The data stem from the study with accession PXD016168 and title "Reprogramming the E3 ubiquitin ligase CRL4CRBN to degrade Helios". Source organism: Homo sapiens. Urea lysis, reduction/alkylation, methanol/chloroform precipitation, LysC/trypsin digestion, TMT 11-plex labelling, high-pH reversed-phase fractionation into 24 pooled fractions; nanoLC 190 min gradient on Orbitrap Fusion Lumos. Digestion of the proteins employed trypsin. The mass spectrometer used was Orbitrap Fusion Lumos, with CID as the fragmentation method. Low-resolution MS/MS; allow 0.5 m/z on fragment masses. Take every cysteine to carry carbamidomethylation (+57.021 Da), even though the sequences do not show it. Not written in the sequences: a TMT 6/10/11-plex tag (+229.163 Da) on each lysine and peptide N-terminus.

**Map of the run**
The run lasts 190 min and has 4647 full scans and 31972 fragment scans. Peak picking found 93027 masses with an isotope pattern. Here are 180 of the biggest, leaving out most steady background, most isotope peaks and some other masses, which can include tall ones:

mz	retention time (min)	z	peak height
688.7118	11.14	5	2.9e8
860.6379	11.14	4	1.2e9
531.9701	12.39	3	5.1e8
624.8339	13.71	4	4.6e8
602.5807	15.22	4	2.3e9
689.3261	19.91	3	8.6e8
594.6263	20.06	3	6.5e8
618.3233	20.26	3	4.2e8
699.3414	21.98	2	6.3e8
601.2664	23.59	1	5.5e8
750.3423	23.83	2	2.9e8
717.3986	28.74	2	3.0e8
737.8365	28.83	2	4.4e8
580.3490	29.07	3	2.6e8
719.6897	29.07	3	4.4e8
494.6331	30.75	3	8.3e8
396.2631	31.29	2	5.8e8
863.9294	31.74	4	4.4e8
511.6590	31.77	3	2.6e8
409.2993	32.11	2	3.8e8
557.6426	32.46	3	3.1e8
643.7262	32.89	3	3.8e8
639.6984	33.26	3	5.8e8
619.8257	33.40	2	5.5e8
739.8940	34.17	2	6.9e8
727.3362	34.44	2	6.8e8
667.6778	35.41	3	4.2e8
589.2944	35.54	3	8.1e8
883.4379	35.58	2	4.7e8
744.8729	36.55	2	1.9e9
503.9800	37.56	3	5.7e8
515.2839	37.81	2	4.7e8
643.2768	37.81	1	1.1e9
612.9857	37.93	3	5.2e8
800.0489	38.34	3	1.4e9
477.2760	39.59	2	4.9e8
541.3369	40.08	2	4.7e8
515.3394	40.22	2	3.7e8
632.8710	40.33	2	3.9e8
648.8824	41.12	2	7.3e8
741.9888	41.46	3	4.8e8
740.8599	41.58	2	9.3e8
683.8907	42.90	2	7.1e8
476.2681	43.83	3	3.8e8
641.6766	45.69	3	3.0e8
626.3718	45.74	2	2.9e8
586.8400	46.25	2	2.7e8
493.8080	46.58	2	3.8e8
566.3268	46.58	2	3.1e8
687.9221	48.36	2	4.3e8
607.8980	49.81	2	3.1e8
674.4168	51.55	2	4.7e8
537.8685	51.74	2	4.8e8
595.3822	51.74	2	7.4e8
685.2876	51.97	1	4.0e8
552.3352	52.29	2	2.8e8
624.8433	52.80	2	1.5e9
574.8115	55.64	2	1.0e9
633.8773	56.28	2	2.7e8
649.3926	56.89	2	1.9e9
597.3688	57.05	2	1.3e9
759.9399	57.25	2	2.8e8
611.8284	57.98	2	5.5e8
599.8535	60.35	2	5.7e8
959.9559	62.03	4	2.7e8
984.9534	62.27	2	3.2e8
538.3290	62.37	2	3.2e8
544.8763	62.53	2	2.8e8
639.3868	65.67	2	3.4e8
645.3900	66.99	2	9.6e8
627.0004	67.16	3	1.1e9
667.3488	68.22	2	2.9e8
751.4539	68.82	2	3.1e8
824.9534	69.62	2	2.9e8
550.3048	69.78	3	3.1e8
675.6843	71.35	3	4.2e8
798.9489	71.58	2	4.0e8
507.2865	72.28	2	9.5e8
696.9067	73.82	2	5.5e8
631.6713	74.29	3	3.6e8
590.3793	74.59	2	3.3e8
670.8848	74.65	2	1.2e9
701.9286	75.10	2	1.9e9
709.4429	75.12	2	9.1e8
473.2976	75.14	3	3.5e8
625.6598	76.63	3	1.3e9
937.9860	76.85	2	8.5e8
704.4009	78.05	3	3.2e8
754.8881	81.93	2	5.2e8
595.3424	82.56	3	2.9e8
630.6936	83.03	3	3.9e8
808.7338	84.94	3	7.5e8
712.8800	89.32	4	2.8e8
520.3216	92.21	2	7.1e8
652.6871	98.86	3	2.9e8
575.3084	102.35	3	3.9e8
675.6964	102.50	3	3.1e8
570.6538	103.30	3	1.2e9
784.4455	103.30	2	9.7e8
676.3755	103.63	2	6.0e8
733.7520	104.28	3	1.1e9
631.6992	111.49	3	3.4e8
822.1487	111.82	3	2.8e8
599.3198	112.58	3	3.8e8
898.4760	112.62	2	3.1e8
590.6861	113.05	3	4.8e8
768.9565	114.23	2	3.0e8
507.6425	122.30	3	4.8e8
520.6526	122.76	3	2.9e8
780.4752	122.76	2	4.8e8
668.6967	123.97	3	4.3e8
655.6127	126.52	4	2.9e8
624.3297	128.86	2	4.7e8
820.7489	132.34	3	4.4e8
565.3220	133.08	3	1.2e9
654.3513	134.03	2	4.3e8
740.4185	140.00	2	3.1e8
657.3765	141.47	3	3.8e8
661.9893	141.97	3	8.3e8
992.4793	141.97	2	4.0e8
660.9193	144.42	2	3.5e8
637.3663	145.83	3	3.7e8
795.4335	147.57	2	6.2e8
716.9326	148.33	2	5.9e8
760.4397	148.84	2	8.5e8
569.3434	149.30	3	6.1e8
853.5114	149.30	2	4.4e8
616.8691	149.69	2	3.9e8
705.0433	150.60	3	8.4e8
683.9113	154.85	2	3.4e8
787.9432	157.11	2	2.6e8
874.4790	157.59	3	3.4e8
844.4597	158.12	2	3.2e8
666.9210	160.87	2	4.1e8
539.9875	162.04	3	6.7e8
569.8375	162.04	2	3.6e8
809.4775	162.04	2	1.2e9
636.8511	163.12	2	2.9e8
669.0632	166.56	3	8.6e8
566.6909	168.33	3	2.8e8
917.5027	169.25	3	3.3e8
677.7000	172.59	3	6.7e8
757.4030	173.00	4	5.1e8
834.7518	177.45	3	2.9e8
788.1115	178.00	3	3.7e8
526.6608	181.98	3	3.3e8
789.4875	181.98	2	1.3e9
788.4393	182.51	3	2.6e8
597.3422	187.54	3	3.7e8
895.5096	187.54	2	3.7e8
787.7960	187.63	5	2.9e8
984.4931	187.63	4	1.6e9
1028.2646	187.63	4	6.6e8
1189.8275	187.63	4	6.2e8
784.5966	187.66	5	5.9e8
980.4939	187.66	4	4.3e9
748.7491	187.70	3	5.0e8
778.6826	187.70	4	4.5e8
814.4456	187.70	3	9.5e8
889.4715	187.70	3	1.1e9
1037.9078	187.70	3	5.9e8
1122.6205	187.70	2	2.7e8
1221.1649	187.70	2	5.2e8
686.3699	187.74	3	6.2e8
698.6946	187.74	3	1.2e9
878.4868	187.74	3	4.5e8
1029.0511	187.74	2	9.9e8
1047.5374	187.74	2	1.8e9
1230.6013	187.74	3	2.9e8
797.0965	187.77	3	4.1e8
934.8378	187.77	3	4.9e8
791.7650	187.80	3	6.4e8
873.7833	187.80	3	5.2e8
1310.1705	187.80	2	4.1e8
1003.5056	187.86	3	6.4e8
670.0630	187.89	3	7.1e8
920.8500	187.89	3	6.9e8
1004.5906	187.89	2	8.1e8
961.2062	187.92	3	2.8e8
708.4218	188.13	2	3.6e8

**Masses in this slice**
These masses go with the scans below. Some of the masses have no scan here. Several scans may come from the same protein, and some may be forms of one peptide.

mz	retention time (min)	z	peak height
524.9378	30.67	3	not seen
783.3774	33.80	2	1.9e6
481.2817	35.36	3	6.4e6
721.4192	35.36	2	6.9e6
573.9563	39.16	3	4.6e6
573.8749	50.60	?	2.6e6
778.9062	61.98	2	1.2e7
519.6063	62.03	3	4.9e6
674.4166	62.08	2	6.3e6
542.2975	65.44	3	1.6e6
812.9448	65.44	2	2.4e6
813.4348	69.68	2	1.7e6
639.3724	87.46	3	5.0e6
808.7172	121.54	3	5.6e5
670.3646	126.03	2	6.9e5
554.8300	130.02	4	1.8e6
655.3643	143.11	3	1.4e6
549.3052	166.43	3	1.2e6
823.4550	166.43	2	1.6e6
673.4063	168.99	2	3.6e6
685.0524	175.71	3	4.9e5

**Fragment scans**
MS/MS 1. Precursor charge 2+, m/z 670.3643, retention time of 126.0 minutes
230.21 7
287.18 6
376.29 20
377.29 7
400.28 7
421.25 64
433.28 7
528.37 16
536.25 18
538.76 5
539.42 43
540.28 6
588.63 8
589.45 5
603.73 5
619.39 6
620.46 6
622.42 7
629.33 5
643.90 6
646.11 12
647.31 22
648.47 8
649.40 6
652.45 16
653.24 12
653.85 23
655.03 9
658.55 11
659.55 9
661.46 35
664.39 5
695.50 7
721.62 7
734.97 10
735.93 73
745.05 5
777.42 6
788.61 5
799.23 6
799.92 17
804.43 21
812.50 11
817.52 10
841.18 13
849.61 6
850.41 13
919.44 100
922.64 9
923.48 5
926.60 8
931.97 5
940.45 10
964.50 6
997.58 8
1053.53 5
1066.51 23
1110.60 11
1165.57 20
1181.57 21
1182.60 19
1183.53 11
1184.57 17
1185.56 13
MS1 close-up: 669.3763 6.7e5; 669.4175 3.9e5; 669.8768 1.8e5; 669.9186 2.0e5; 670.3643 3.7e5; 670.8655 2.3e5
Explained peaks:
b1	287.18
b2	400.28
y3	421.25
b3	528.37
y4	536.25
y5-18	647.31
y5-18 isotope	648.47
precursor-18^2	661.46
b5	804.43
y6	812.50
b6	919.44
y7	940.45
y8	1053.53
b7	1066.51
b8	1165.57
What it could be:
  GIQFEDFVR - 0.99
Source protein: Carbohydrate sulfotransferase 10 (CHST10, O43529)

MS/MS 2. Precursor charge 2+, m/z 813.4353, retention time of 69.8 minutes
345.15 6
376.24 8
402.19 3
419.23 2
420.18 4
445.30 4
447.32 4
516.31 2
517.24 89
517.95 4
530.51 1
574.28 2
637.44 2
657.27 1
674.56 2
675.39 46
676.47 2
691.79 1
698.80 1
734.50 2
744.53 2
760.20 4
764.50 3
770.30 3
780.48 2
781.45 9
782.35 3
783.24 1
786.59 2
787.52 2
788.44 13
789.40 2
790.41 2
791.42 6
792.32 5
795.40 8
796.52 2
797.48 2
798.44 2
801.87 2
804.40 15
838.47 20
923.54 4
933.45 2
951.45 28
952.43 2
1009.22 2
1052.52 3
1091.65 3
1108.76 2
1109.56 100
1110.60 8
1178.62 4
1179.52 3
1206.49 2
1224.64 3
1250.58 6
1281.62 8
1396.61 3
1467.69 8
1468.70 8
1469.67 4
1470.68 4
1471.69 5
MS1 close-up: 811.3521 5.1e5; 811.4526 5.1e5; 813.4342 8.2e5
Explained peaks:
b1	345.15
y1	376.24
b2	402.19
y2	447.32
b3	517.24
b4	574.28
y4	675.39
y4 isotope	676.47
b6-18	770.30
b6	788.44
b6 isotope	789.40
precursor-18^2	804.40
y5	838.47
a7	923.54
b7 or y6	951.45
y7	1052.52
y8-18	1091.65
y8	1109.56
y8 isotope	1110.60
b9	1179.52
y9	1224.64
b10	1250.58
y10	1281.62
What it could be:
  DGN(deam)GTIYPMAK - 0.90
Source protein: E3 ubiquitin-protein ligase UBR5 (UBR5, O95071)

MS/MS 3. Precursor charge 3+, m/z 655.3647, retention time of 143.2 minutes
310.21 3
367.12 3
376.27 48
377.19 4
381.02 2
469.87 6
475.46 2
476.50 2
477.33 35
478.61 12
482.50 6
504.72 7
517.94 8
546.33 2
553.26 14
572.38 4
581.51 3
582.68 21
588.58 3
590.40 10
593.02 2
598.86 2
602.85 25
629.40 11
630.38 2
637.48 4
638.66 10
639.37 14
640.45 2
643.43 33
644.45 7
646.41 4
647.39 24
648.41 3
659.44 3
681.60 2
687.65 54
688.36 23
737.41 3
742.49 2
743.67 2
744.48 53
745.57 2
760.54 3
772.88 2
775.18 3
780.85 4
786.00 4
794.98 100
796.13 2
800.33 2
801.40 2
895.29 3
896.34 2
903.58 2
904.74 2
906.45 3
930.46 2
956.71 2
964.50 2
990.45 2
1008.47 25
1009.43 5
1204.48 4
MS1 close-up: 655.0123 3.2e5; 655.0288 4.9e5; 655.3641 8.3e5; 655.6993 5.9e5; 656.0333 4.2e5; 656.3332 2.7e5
Explained peaks:
y1	376.27
y1 isotope	377.19
y2	477.33
y7^2	478.61
b7^2	504.72
b3-18	546.33
b8^2	553.26
y3-18	572.38
y3	590.40
b9^2	602.85
y4-18	629.40
y4-18 isotope	630.38
y4	647.39
b10^2	659.44
b11^2	687.65
y5-18	742.49
y12^2 or b12^2	744.48
y5	760.54
b13^2	794.98
b6	895.29
b6 isotope	896.34
y7	956.71
b7	1008.47
b7 isotope	1009.43
b9	1204.48
What it could be:
  SCSSDELPVLGLTK - 0.99
Source protein: Galectin-3-binding protein (LGALS3BP, Q08380)

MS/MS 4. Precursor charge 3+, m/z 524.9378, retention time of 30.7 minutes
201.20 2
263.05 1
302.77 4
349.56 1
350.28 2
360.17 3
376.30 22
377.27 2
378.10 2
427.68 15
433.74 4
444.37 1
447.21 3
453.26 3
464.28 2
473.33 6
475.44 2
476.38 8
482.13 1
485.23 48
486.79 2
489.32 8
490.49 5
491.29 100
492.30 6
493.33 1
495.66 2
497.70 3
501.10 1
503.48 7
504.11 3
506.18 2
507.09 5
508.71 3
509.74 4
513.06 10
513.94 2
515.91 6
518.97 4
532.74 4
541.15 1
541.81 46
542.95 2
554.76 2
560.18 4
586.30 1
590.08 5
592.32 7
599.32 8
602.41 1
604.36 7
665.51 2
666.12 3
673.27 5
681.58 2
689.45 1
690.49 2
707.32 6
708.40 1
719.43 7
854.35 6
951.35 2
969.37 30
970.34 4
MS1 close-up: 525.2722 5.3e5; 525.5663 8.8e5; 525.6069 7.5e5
Explained peaks:
y3^2	302.77
y4^2	360.17
y1	376.30
y1 isotope	377.27
b5^2	427.68
y5^2	433.74
b2	464.28
y2-18	473.33
b6^2	485.23
y2	491.29
y2 isotope	492.30
b7-18^2	532.74
b7^2	541.81
b3	592.32
b8^2	599.32
y3	604.36
b4	707.32
b4 isotope	708.40
y4	719.43
b5	854.35
b6	969.37
b6 isotope	970.34
What it could be:
  AYQDM(ox)DIDK - 0.99
Source protein: Charged multivesicular body protein 4a (CHMP4A, Q9BY43)

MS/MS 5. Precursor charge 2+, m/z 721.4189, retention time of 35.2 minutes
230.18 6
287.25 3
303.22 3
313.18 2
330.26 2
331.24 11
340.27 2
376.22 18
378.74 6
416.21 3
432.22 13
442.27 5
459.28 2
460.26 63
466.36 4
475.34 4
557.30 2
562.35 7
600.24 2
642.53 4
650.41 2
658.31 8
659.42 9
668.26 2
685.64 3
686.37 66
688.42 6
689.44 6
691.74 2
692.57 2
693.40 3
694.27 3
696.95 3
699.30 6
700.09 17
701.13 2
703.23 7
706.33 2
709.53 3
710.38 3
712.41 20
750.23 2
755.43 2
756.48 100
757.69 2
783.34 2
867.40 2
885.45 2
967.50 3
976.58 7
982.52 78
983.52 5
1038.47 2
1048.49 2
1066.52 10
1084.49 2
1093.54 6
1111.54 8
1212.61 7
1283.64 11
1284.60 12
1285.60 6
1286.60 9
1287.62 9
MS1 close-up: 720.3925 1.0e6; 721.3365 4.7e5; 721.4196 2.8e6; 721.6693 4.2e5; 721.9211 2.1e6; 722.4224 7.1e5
Explained peaks:
a1	303.22
b1	331.24
y1	376.22
y5^2	378.74
a2	432.22
b2-18	442.27
b2	460.26
y2	475.34
b3	557.30
y3	562.35
a4	658.31
y4	659.42
b4	686.37
precursor-18^2	712.41
y5	756.48
b5	783.34
y6	885.45
b7	967.50
y7	982.52
y7 isotope	983.52
b8-18	1048.49
b8	1066.52
y8-18	1093.54
y8	1111.54
What it could be:
  TEPEPPSVK - 0.99
Source protein: DNA polymerase delta subunit 3 (POLD3, Q15054)

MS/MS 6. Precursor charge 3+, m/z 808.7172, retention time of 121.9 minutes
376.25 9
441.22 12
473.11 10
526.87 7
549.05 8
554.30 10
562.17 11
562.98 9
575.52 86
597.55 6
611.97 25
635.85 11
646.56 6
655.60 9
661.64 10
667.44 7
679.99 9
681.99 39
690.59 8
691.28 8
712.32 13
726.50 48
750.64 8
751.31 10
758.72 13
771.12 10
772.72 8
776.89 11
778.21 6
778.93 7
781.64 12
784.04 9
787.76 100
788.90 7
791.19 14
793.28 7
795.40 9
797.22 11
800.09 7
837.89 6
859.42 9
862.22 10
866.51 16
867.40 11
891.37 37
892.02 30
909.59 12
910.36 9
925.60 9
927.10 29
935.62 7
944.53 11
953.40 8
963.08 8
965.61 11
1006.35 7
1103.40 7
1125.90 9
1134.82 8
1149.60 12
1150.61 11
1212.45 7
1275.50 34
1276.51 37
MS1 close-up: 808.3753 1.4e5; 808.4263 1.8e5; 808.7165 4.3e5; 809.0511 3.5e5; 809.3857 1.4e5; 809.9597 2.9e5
Explained peaks:
y3	441.22
y9^2	526.87
y4	554.30
y10^2	575.52
y12^2	661.64
y5	667.44
b4	712.32
y6	795.40
b5	859.42
y7	866.51
y7 isotope	867.40
b15-18^2	927.10
y8	965.61
b7	1103.40
b18^2	1125.90
y10	1149.60
y10 isotope	1150.61
b9	1275.50
What it could be:
  DGFYM(ox)EDGDPSVAQLLHER - 0.99
Source protein: Chromodomain-helicase-DNA-binding protein 7 (CHD7, Q9P2D1)

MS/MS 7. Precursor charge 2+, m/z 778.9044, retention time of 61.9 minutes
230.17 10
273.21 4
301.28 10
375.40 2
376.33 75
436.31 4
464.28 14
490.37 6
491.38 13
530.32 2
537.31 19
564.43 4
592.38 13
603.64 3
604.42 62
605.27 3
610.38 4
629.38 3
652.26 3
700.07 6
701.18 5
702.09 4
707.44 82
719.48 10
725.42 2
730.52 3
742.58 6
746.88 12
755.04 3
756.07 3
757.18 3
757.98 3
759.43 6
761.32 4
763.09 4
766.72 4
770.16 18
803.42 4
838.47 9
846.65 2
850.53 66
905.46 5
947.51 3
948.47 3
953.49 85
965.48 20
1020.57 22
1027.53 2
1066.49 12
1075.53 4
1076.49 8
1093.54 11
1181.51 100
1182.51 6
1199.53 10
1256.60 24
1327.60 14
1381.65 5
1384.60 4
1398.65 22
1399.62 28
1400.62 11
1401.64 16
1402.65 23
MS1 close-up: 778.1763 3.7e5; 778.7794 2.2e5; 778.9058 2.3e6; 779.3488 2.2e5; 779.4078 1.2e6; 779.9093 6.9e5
Relative to scan 4, this peptide measures about 16.00 Da lighter. Shared peaks include that scan's b2, b3, b4, y1, y2, y3 and y4. Shifted by that mass: scan 4's b5 to 838.47, b6 to 953.49.
Explained peaks:
a1	273.21
b1	301.28
y1	376.33
a2	436.31
b2	464.28
y2	491.38
a3	564.43
b3	592.38
y3	604.42
y3 isotope	605.27
b4	707.44
y4	719.48
precursor-18^2	770.16
b5	838.47
y5	850.53
y6-18	947.51
b6	953.49
y6	965.48
b7	1066.49
y7-18	1075.53
y7-17	1076.49
y7	1093.54
b8	1181.51
b8 isotope	1182.51
y8	1256.60
What it could be:
  AYQDMDIDK - 0.99
Source protein: Charged multivesicular body protein 4a (CHMP4A, Q9BY43)

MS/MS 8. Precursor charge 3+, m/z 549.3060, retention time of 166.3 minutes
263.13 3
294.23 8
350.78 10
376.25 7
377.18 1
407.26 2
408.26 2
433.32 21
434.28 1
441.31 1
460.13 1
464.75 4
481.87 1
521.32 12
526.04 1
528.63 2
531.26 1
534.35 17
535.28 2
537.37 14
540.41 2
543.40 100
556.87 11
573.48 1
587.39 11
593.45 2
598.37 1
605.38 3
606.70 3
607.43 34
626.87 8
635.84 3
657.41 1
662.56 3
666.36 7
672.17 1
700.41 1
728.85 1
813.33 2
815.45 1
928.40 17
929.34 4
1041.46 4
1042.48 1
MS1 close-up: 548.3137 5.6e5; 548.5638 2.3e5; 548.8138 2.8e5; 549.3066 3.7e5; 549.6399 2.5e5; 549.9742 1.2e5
Explained peaks:
y5-18^2	350.78
y1	376.25
y1 isotope	377.18
y6-18^2	408.26
y2	433.32
y2 isotope	434.28
b5^2	464.75
b6^2	521.32
y3	534.35
precursor-18^3	543.40
b7^2	556.87
y4-18	587.39
y4	605.38
b8^2	607.43
b9-18^2	626.87
b9^2	635.84
b3	666.36
b5	928.40
b5 isotope	929.34
b6	1041.46
b6 isotope	1042.48
What it could be:
  YCIFDLATGK - 0.99
Source protein: E3 ubiquitin-protein ligase UBR5 (UBR5, O95071)

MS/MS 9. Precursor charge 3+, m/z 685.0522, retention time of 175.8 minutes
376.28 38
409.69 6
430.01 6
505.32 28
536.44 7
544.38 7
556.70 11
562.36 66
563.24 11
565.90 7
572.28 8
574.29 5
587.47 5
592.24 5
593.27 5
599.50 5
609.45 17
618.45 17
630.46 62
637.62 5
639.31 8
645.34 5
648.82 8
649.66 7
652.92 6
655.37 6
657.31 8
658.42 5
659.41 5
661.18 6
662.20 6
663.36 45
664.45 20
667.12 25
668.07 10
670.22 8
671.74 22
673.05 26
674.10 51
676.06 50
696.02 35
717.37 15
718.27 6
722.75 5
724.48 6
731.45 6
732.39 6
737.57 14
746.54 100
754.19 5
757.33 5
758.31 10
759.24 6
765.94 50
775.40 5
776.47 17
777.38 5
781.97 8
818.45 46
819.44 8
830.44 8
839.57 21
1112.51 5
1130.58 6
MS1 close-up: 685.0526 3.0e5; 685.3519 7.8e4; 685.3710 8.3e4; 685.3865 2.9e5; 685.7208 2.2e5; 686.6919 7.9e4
Explained peaks:
y1	376.28
y2	505.32
y3-18	544.38
y3	562.36
y3 isotope	563.24
b8^2	565.90
y9-18^2	609.45
y9^2	618.45
b9-18^2	630.46
b9^2	639.31
y4-18	645.34
y4	663.36
y4 isotope	664.45
b10^2	696.02
b4	717.37
b4 isotope	718.27
b11-18^2	737.57
b11^2	746.54
b12-18^2	765.94
y5	776.47
y5 isotope	777.38
b5	818.45
b5 isotope	819.44
b13-18^2	830.44
b13^2	839.57
b8	1130.58
What it could be:
  TICITPQSFLTGEK - 0.99
Source protein: Zinc finger protein 658 (ZNF658, Q5TYW1)

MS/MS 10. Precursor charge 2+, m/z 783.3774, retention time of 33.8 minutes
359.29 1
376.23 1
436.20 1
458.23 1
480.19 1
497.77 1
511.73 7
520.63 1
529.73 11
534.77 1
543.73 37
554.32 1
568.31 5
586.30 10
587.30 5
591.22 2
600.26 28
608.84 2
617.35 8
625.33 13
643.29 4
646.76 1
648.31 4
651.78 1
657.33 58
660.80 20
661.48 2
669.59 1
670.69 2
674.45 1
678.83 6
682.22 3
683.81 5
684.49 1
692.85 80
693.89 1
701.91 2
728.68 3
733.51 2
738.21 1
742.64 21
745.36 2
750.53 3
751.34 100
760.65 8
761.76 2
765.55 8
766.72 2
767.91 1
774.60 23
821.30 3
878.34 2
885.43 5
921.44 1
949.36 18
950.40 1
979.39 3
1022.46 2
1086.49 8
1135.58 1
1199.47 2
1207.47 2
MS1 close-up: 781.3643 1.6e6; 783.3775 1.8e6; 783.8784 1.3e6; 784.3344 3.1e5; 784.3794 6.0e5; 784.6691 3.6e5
Explained peaks: no ion series assigned
What it could be: unidentified

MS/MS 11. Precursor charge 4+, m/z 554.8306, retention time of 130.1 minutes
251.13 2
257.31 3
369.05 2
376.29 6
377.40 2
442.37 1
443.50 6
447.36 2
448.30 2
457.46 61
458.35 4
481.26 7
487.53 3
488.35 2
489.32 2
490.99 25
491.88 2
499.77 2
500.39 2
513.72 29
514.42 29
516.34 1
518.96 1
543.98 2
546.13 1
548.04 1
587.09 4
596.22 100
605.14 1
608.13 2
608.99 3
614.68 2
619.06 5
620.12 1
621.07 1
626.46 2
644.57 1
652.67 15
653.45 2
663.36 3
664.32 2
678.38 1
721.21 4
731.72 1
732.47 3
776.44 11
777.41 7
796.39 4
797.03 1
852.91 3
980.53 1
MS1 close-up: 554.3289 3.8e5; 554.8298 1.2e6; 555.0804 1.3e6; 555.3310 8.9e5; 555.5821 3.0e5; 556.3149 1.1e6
Explained peaks:
y2^2	257.31
y1	376.29
y1 isotope	377.40
b6^2	457.46
y6^2	490.99
b7^2	513.72
y8^2	596.22
b9^2	619.06
y9^2	652.67
b4	663.36
b4 isotope	664.32
y10^2	721.21
b5	776.44
What it could be:
  QSAFLHLPLPEQIHK - 0.99
Source protein: Integrator complex subunit 4 (INTS4, Q96HW7)

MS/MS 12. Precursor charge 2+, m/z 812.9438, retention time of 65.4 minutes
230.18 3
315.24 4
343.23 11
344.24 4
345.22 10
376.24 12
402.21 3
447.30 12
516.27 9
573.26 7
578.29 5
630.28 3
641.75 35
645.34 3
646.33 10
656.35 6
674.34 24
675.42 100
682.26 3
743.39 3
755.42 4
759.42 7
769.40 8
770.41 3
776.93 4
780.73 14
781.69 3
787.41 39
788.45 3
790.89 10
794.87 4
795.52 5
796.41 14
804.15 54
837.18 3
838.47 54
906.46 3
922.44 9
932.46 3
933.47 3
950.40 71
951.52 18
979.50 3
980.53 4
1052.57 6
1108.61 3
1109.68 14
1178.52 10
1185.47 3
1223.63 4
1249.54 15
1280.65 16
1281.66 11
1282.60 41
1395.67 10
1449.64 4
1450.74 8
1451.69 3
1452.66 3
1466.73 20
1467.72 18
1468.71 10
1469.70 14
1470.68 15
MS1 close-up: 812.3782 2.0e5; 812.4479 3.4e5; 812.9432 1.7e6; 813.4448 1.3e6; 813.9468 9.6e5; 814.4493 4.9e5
Relative to scan 2, this peptide measures about 0.98 Da lighter. The peaks in common include scan 2's b1, b2, y1, y2, y4, y5, y7 and y8.
Explained peaks:
b1	345.22
y1	376.24
b2	402.21
y2	447.30
b3	516.27
b4	573.26
y3	578.29
a5	646.33
b5-18	656.35
b5	674.34
y4	675.42
a6	759.42
b6-18	769.40
b6	787.41
b6 isotope	788.45
precursor-18^2	804.15
y5	838.47
a7	922.44
b7-18	932.46
b7	950.40
y6	951.52
y7	1052.57
y8	1109.68
b9	1178.52
y9	1223.63
b10	1249.54
y10	1280.65
y10 isotope	1281.66
What it could be:
  DGNGTIYPMAK - 0.99
Source protein: E3 ubiquitin-protein ligase UBR5 (UBR5, O95071)

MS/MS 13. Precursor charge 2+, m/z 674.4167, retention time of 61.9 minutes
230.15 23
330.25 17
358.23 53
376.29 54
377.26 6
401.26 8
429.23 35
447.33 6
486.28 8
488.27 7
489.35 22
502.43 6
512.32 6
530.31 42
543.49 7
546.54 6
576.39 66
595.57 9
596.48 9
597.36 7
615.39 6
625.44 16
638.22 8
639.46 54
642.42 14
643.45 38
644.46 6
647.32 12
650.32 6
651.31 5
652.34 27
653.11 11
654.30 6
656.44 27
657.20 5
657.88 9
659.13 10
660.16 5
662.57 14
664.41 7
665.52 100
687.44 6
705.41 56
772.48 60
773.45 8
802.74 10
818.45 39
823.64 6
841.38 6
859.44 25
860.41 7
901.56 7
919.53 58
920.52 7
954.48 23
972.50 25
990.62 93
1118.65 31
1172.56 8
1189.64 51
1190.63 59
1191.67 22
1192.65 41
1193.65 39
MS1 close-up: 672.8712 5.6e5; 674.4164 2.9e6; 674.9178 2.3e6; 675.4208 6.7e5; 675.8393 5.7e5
Explained peaks:
a1	330.25
b1	358.23
y1	376.29
y1 isotope	377.26
a2	401.26
b2	429.23
y2	489.35
a3	502.43
b3-18	512.32
b3	530.31
y3	576.39
a4	615.39
b4-18	625.44
b4	643.45
b4 isotope	644.46
precursor-18^2	665.52
y4-18	687.44
y4	705.41
b5	772.48
b5 isotope	773.45
y5	818.45
b6-18	841.38
b6	859.44
b6 isotope	860.41
y6-18	901.56
y6	919.53
y6 isotope	920.52
b7-18	954.48
b7	972.50
y7	990.62
What it could be:
  QATIESLK - 0.99
Source protein: Transcription elongation factor A N-terminal and central domain-containing protein 2 (TCEANC2, Q96MN5)

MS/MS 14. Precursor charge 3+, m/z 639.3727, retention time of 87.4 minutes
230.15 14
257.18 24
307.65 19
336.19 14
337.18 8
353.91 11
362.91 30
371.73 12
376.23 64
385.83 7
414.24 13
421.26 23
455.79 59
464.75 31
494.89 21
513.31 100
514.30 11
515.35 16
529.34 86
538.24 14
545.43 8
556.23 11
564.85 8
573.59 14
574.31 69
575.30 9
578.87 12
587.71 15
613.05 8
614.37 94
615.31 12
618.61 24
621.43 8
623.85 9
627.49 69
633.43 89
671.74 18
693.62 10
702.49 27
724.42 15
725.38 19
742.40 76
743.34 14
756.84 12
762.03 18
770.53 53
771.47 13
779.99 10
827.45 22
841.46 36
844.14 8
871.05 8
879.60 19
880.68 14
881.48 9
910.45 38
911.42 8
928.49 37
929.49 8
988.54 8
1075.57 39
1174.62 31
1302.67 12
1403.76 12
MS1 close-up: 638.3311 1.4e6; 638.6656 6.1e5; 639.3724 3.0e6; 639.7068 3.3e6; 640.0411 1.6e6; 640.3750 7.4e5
Explained peaks:
y2^2	257.18
y3^2	307.65
b5^2	336.19
y4^2	371.73
y1	376.23
b6^2	385.83
b7^2	414.24
y5^2	421.26
b8-18^2	455.79
b8^2	464.75
y6^2	494.89
y2	513.31
y2 isotope	514.30
b9-18^2	529.34
b9^2	538.24
y7^2	545.43
b4-18	556.23
y8-18^2	564.85
b4	574.31
b4 isotope	575.30
b10-18^2	578.87
b10^2	587.71
y3	614.37
y3 isotope	615.31
y9^2	623.85
precursor-18^3	633.43
y10^2	671.74
b12^2	702.49
y4-18	724.42
y4-17	725.38
y4	742.40
y4 isotope	743.34
b13-18^2	762.03
b6	770.53
b6 isotope	771.47
b7	827.45
y5	841.46
b8-18	910.45
b8-18 isotope	911.42
b8	928.49
b8 isotope	929.49
y6	988.54
b9	1075.57
b10	1174.62
b11	1302.67
b12	1403.76
What it could be:
  SGSLPVGTFVQTHK - 0.99
Source protein: Transcription elongation factor A N-terminal and central domain-containing protein 2 (TCEANC2, Q96MN5)

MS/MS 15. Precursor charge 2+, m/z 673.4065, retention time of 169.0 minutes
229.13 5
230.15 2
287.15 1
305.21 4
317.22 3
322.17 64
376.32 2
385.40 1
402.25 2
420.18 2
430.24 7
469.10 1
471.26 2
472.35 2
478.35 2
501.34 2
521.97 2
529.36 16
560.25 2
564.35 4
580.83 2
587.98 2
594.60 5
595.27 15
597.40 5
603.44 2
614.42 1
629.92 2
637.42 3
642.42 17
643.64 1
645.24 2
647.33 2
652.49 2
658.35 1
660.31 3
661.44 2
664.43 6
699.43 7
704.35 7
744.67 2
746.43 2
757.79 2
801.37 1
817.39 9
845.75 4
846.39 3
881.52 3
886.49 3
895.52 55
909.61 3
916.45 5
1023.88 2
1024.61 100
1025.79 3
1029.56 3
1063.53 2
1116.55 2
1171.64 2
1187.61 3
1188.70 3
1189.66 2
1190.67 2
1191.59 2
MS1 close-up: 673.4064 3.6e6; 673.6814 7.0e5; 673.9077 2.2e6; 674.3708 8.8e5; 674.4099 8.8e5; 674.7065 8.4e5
Explained peaks:
y2-17	305.21
b1	317.22
y2	322.17
b2	430.24
a3	501.34
b3	529.36
b4	642.42
y5	647.33
precursor-18^2	664.43
b5	699.43
y6	704.35
y7	817.39
a7	881.52
b7	909.61
y8	916.45
b8	1024.61
b8 isotope	1025.79
y9	1029.56
b9	1171.64
What it could be:
  SLVIGPLDFR - 0.99
Source protein: Intermembrane lipid transfer protein VPS13B (VPS13B, Q7Z7G8)

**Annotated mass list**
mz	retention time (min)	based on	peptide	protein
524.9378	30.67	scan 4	AYQDM(ox)DIDK	CHMP4A
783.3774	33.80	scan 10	no label	-
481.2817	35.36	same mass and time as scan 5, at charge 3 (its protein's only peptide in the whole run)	TEPEPPSVK	POLD3 (rests on one peptide)
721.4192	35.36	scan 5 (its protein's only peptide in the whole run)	TEPEPPSVK	POLD3 (rests on one peptide)
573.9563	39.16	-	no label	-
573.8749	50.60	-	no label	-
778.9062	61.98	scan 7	AYQDMDIDK	CHMP4A
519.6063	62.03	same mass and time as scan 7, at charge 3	AYQDMDIDK	CHMP4A
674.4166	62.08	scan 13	QATIESLK	TCEANC2
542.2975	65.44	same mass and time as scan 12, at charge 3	DGNGTIYPMAK	UBR5
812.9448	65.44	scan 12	DGNGTIYPMAK	UBR5
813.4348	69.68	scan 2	DGN(deam)GTIYPMAK	UBR5
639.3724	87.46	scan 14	SGSLPVGTFVQTHK	TCEANC2
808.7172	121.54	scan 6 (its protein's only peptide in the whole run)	DGFYM(ox)EDGDPSVAQLLHER	CHD7 (rests on one peptide)
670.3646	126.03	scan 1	GIQFEDFVR	CHST10
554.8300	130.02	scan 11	QSAFLHLPLPEQIHK	INTS4
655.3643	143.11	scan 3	SCSSDELPVLGLTK	LGALS3BP
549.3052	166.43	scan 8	YCIFDLATGK	UBR5
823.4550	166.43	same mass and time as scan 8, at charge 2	YCIFDLATGK	UBR5
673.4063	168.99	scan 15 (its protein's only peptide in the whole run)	SLVIGPLDFR	VPS13B (rests on one peptide)
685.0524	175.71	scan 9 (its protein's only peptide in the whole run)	TICITPQSFLTGEK	ZNF658 (rests on one peptide)

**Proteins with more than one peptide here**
- Scans 2, 8 and 12: 2 peptides of E3 ubiquitin-protein ligase UBR5 (UBR5, O95071). These scans cover residues 768-777 and 814-824 of its 2799 residues.
- Scans 13 and 14: 2 peptides of Transcription elongation factor A N-terminal and central domain-containing protein 2 (TCEANC2, Q96MN5). These scans cover residues 27-34 and 194-207 of its 208 residues.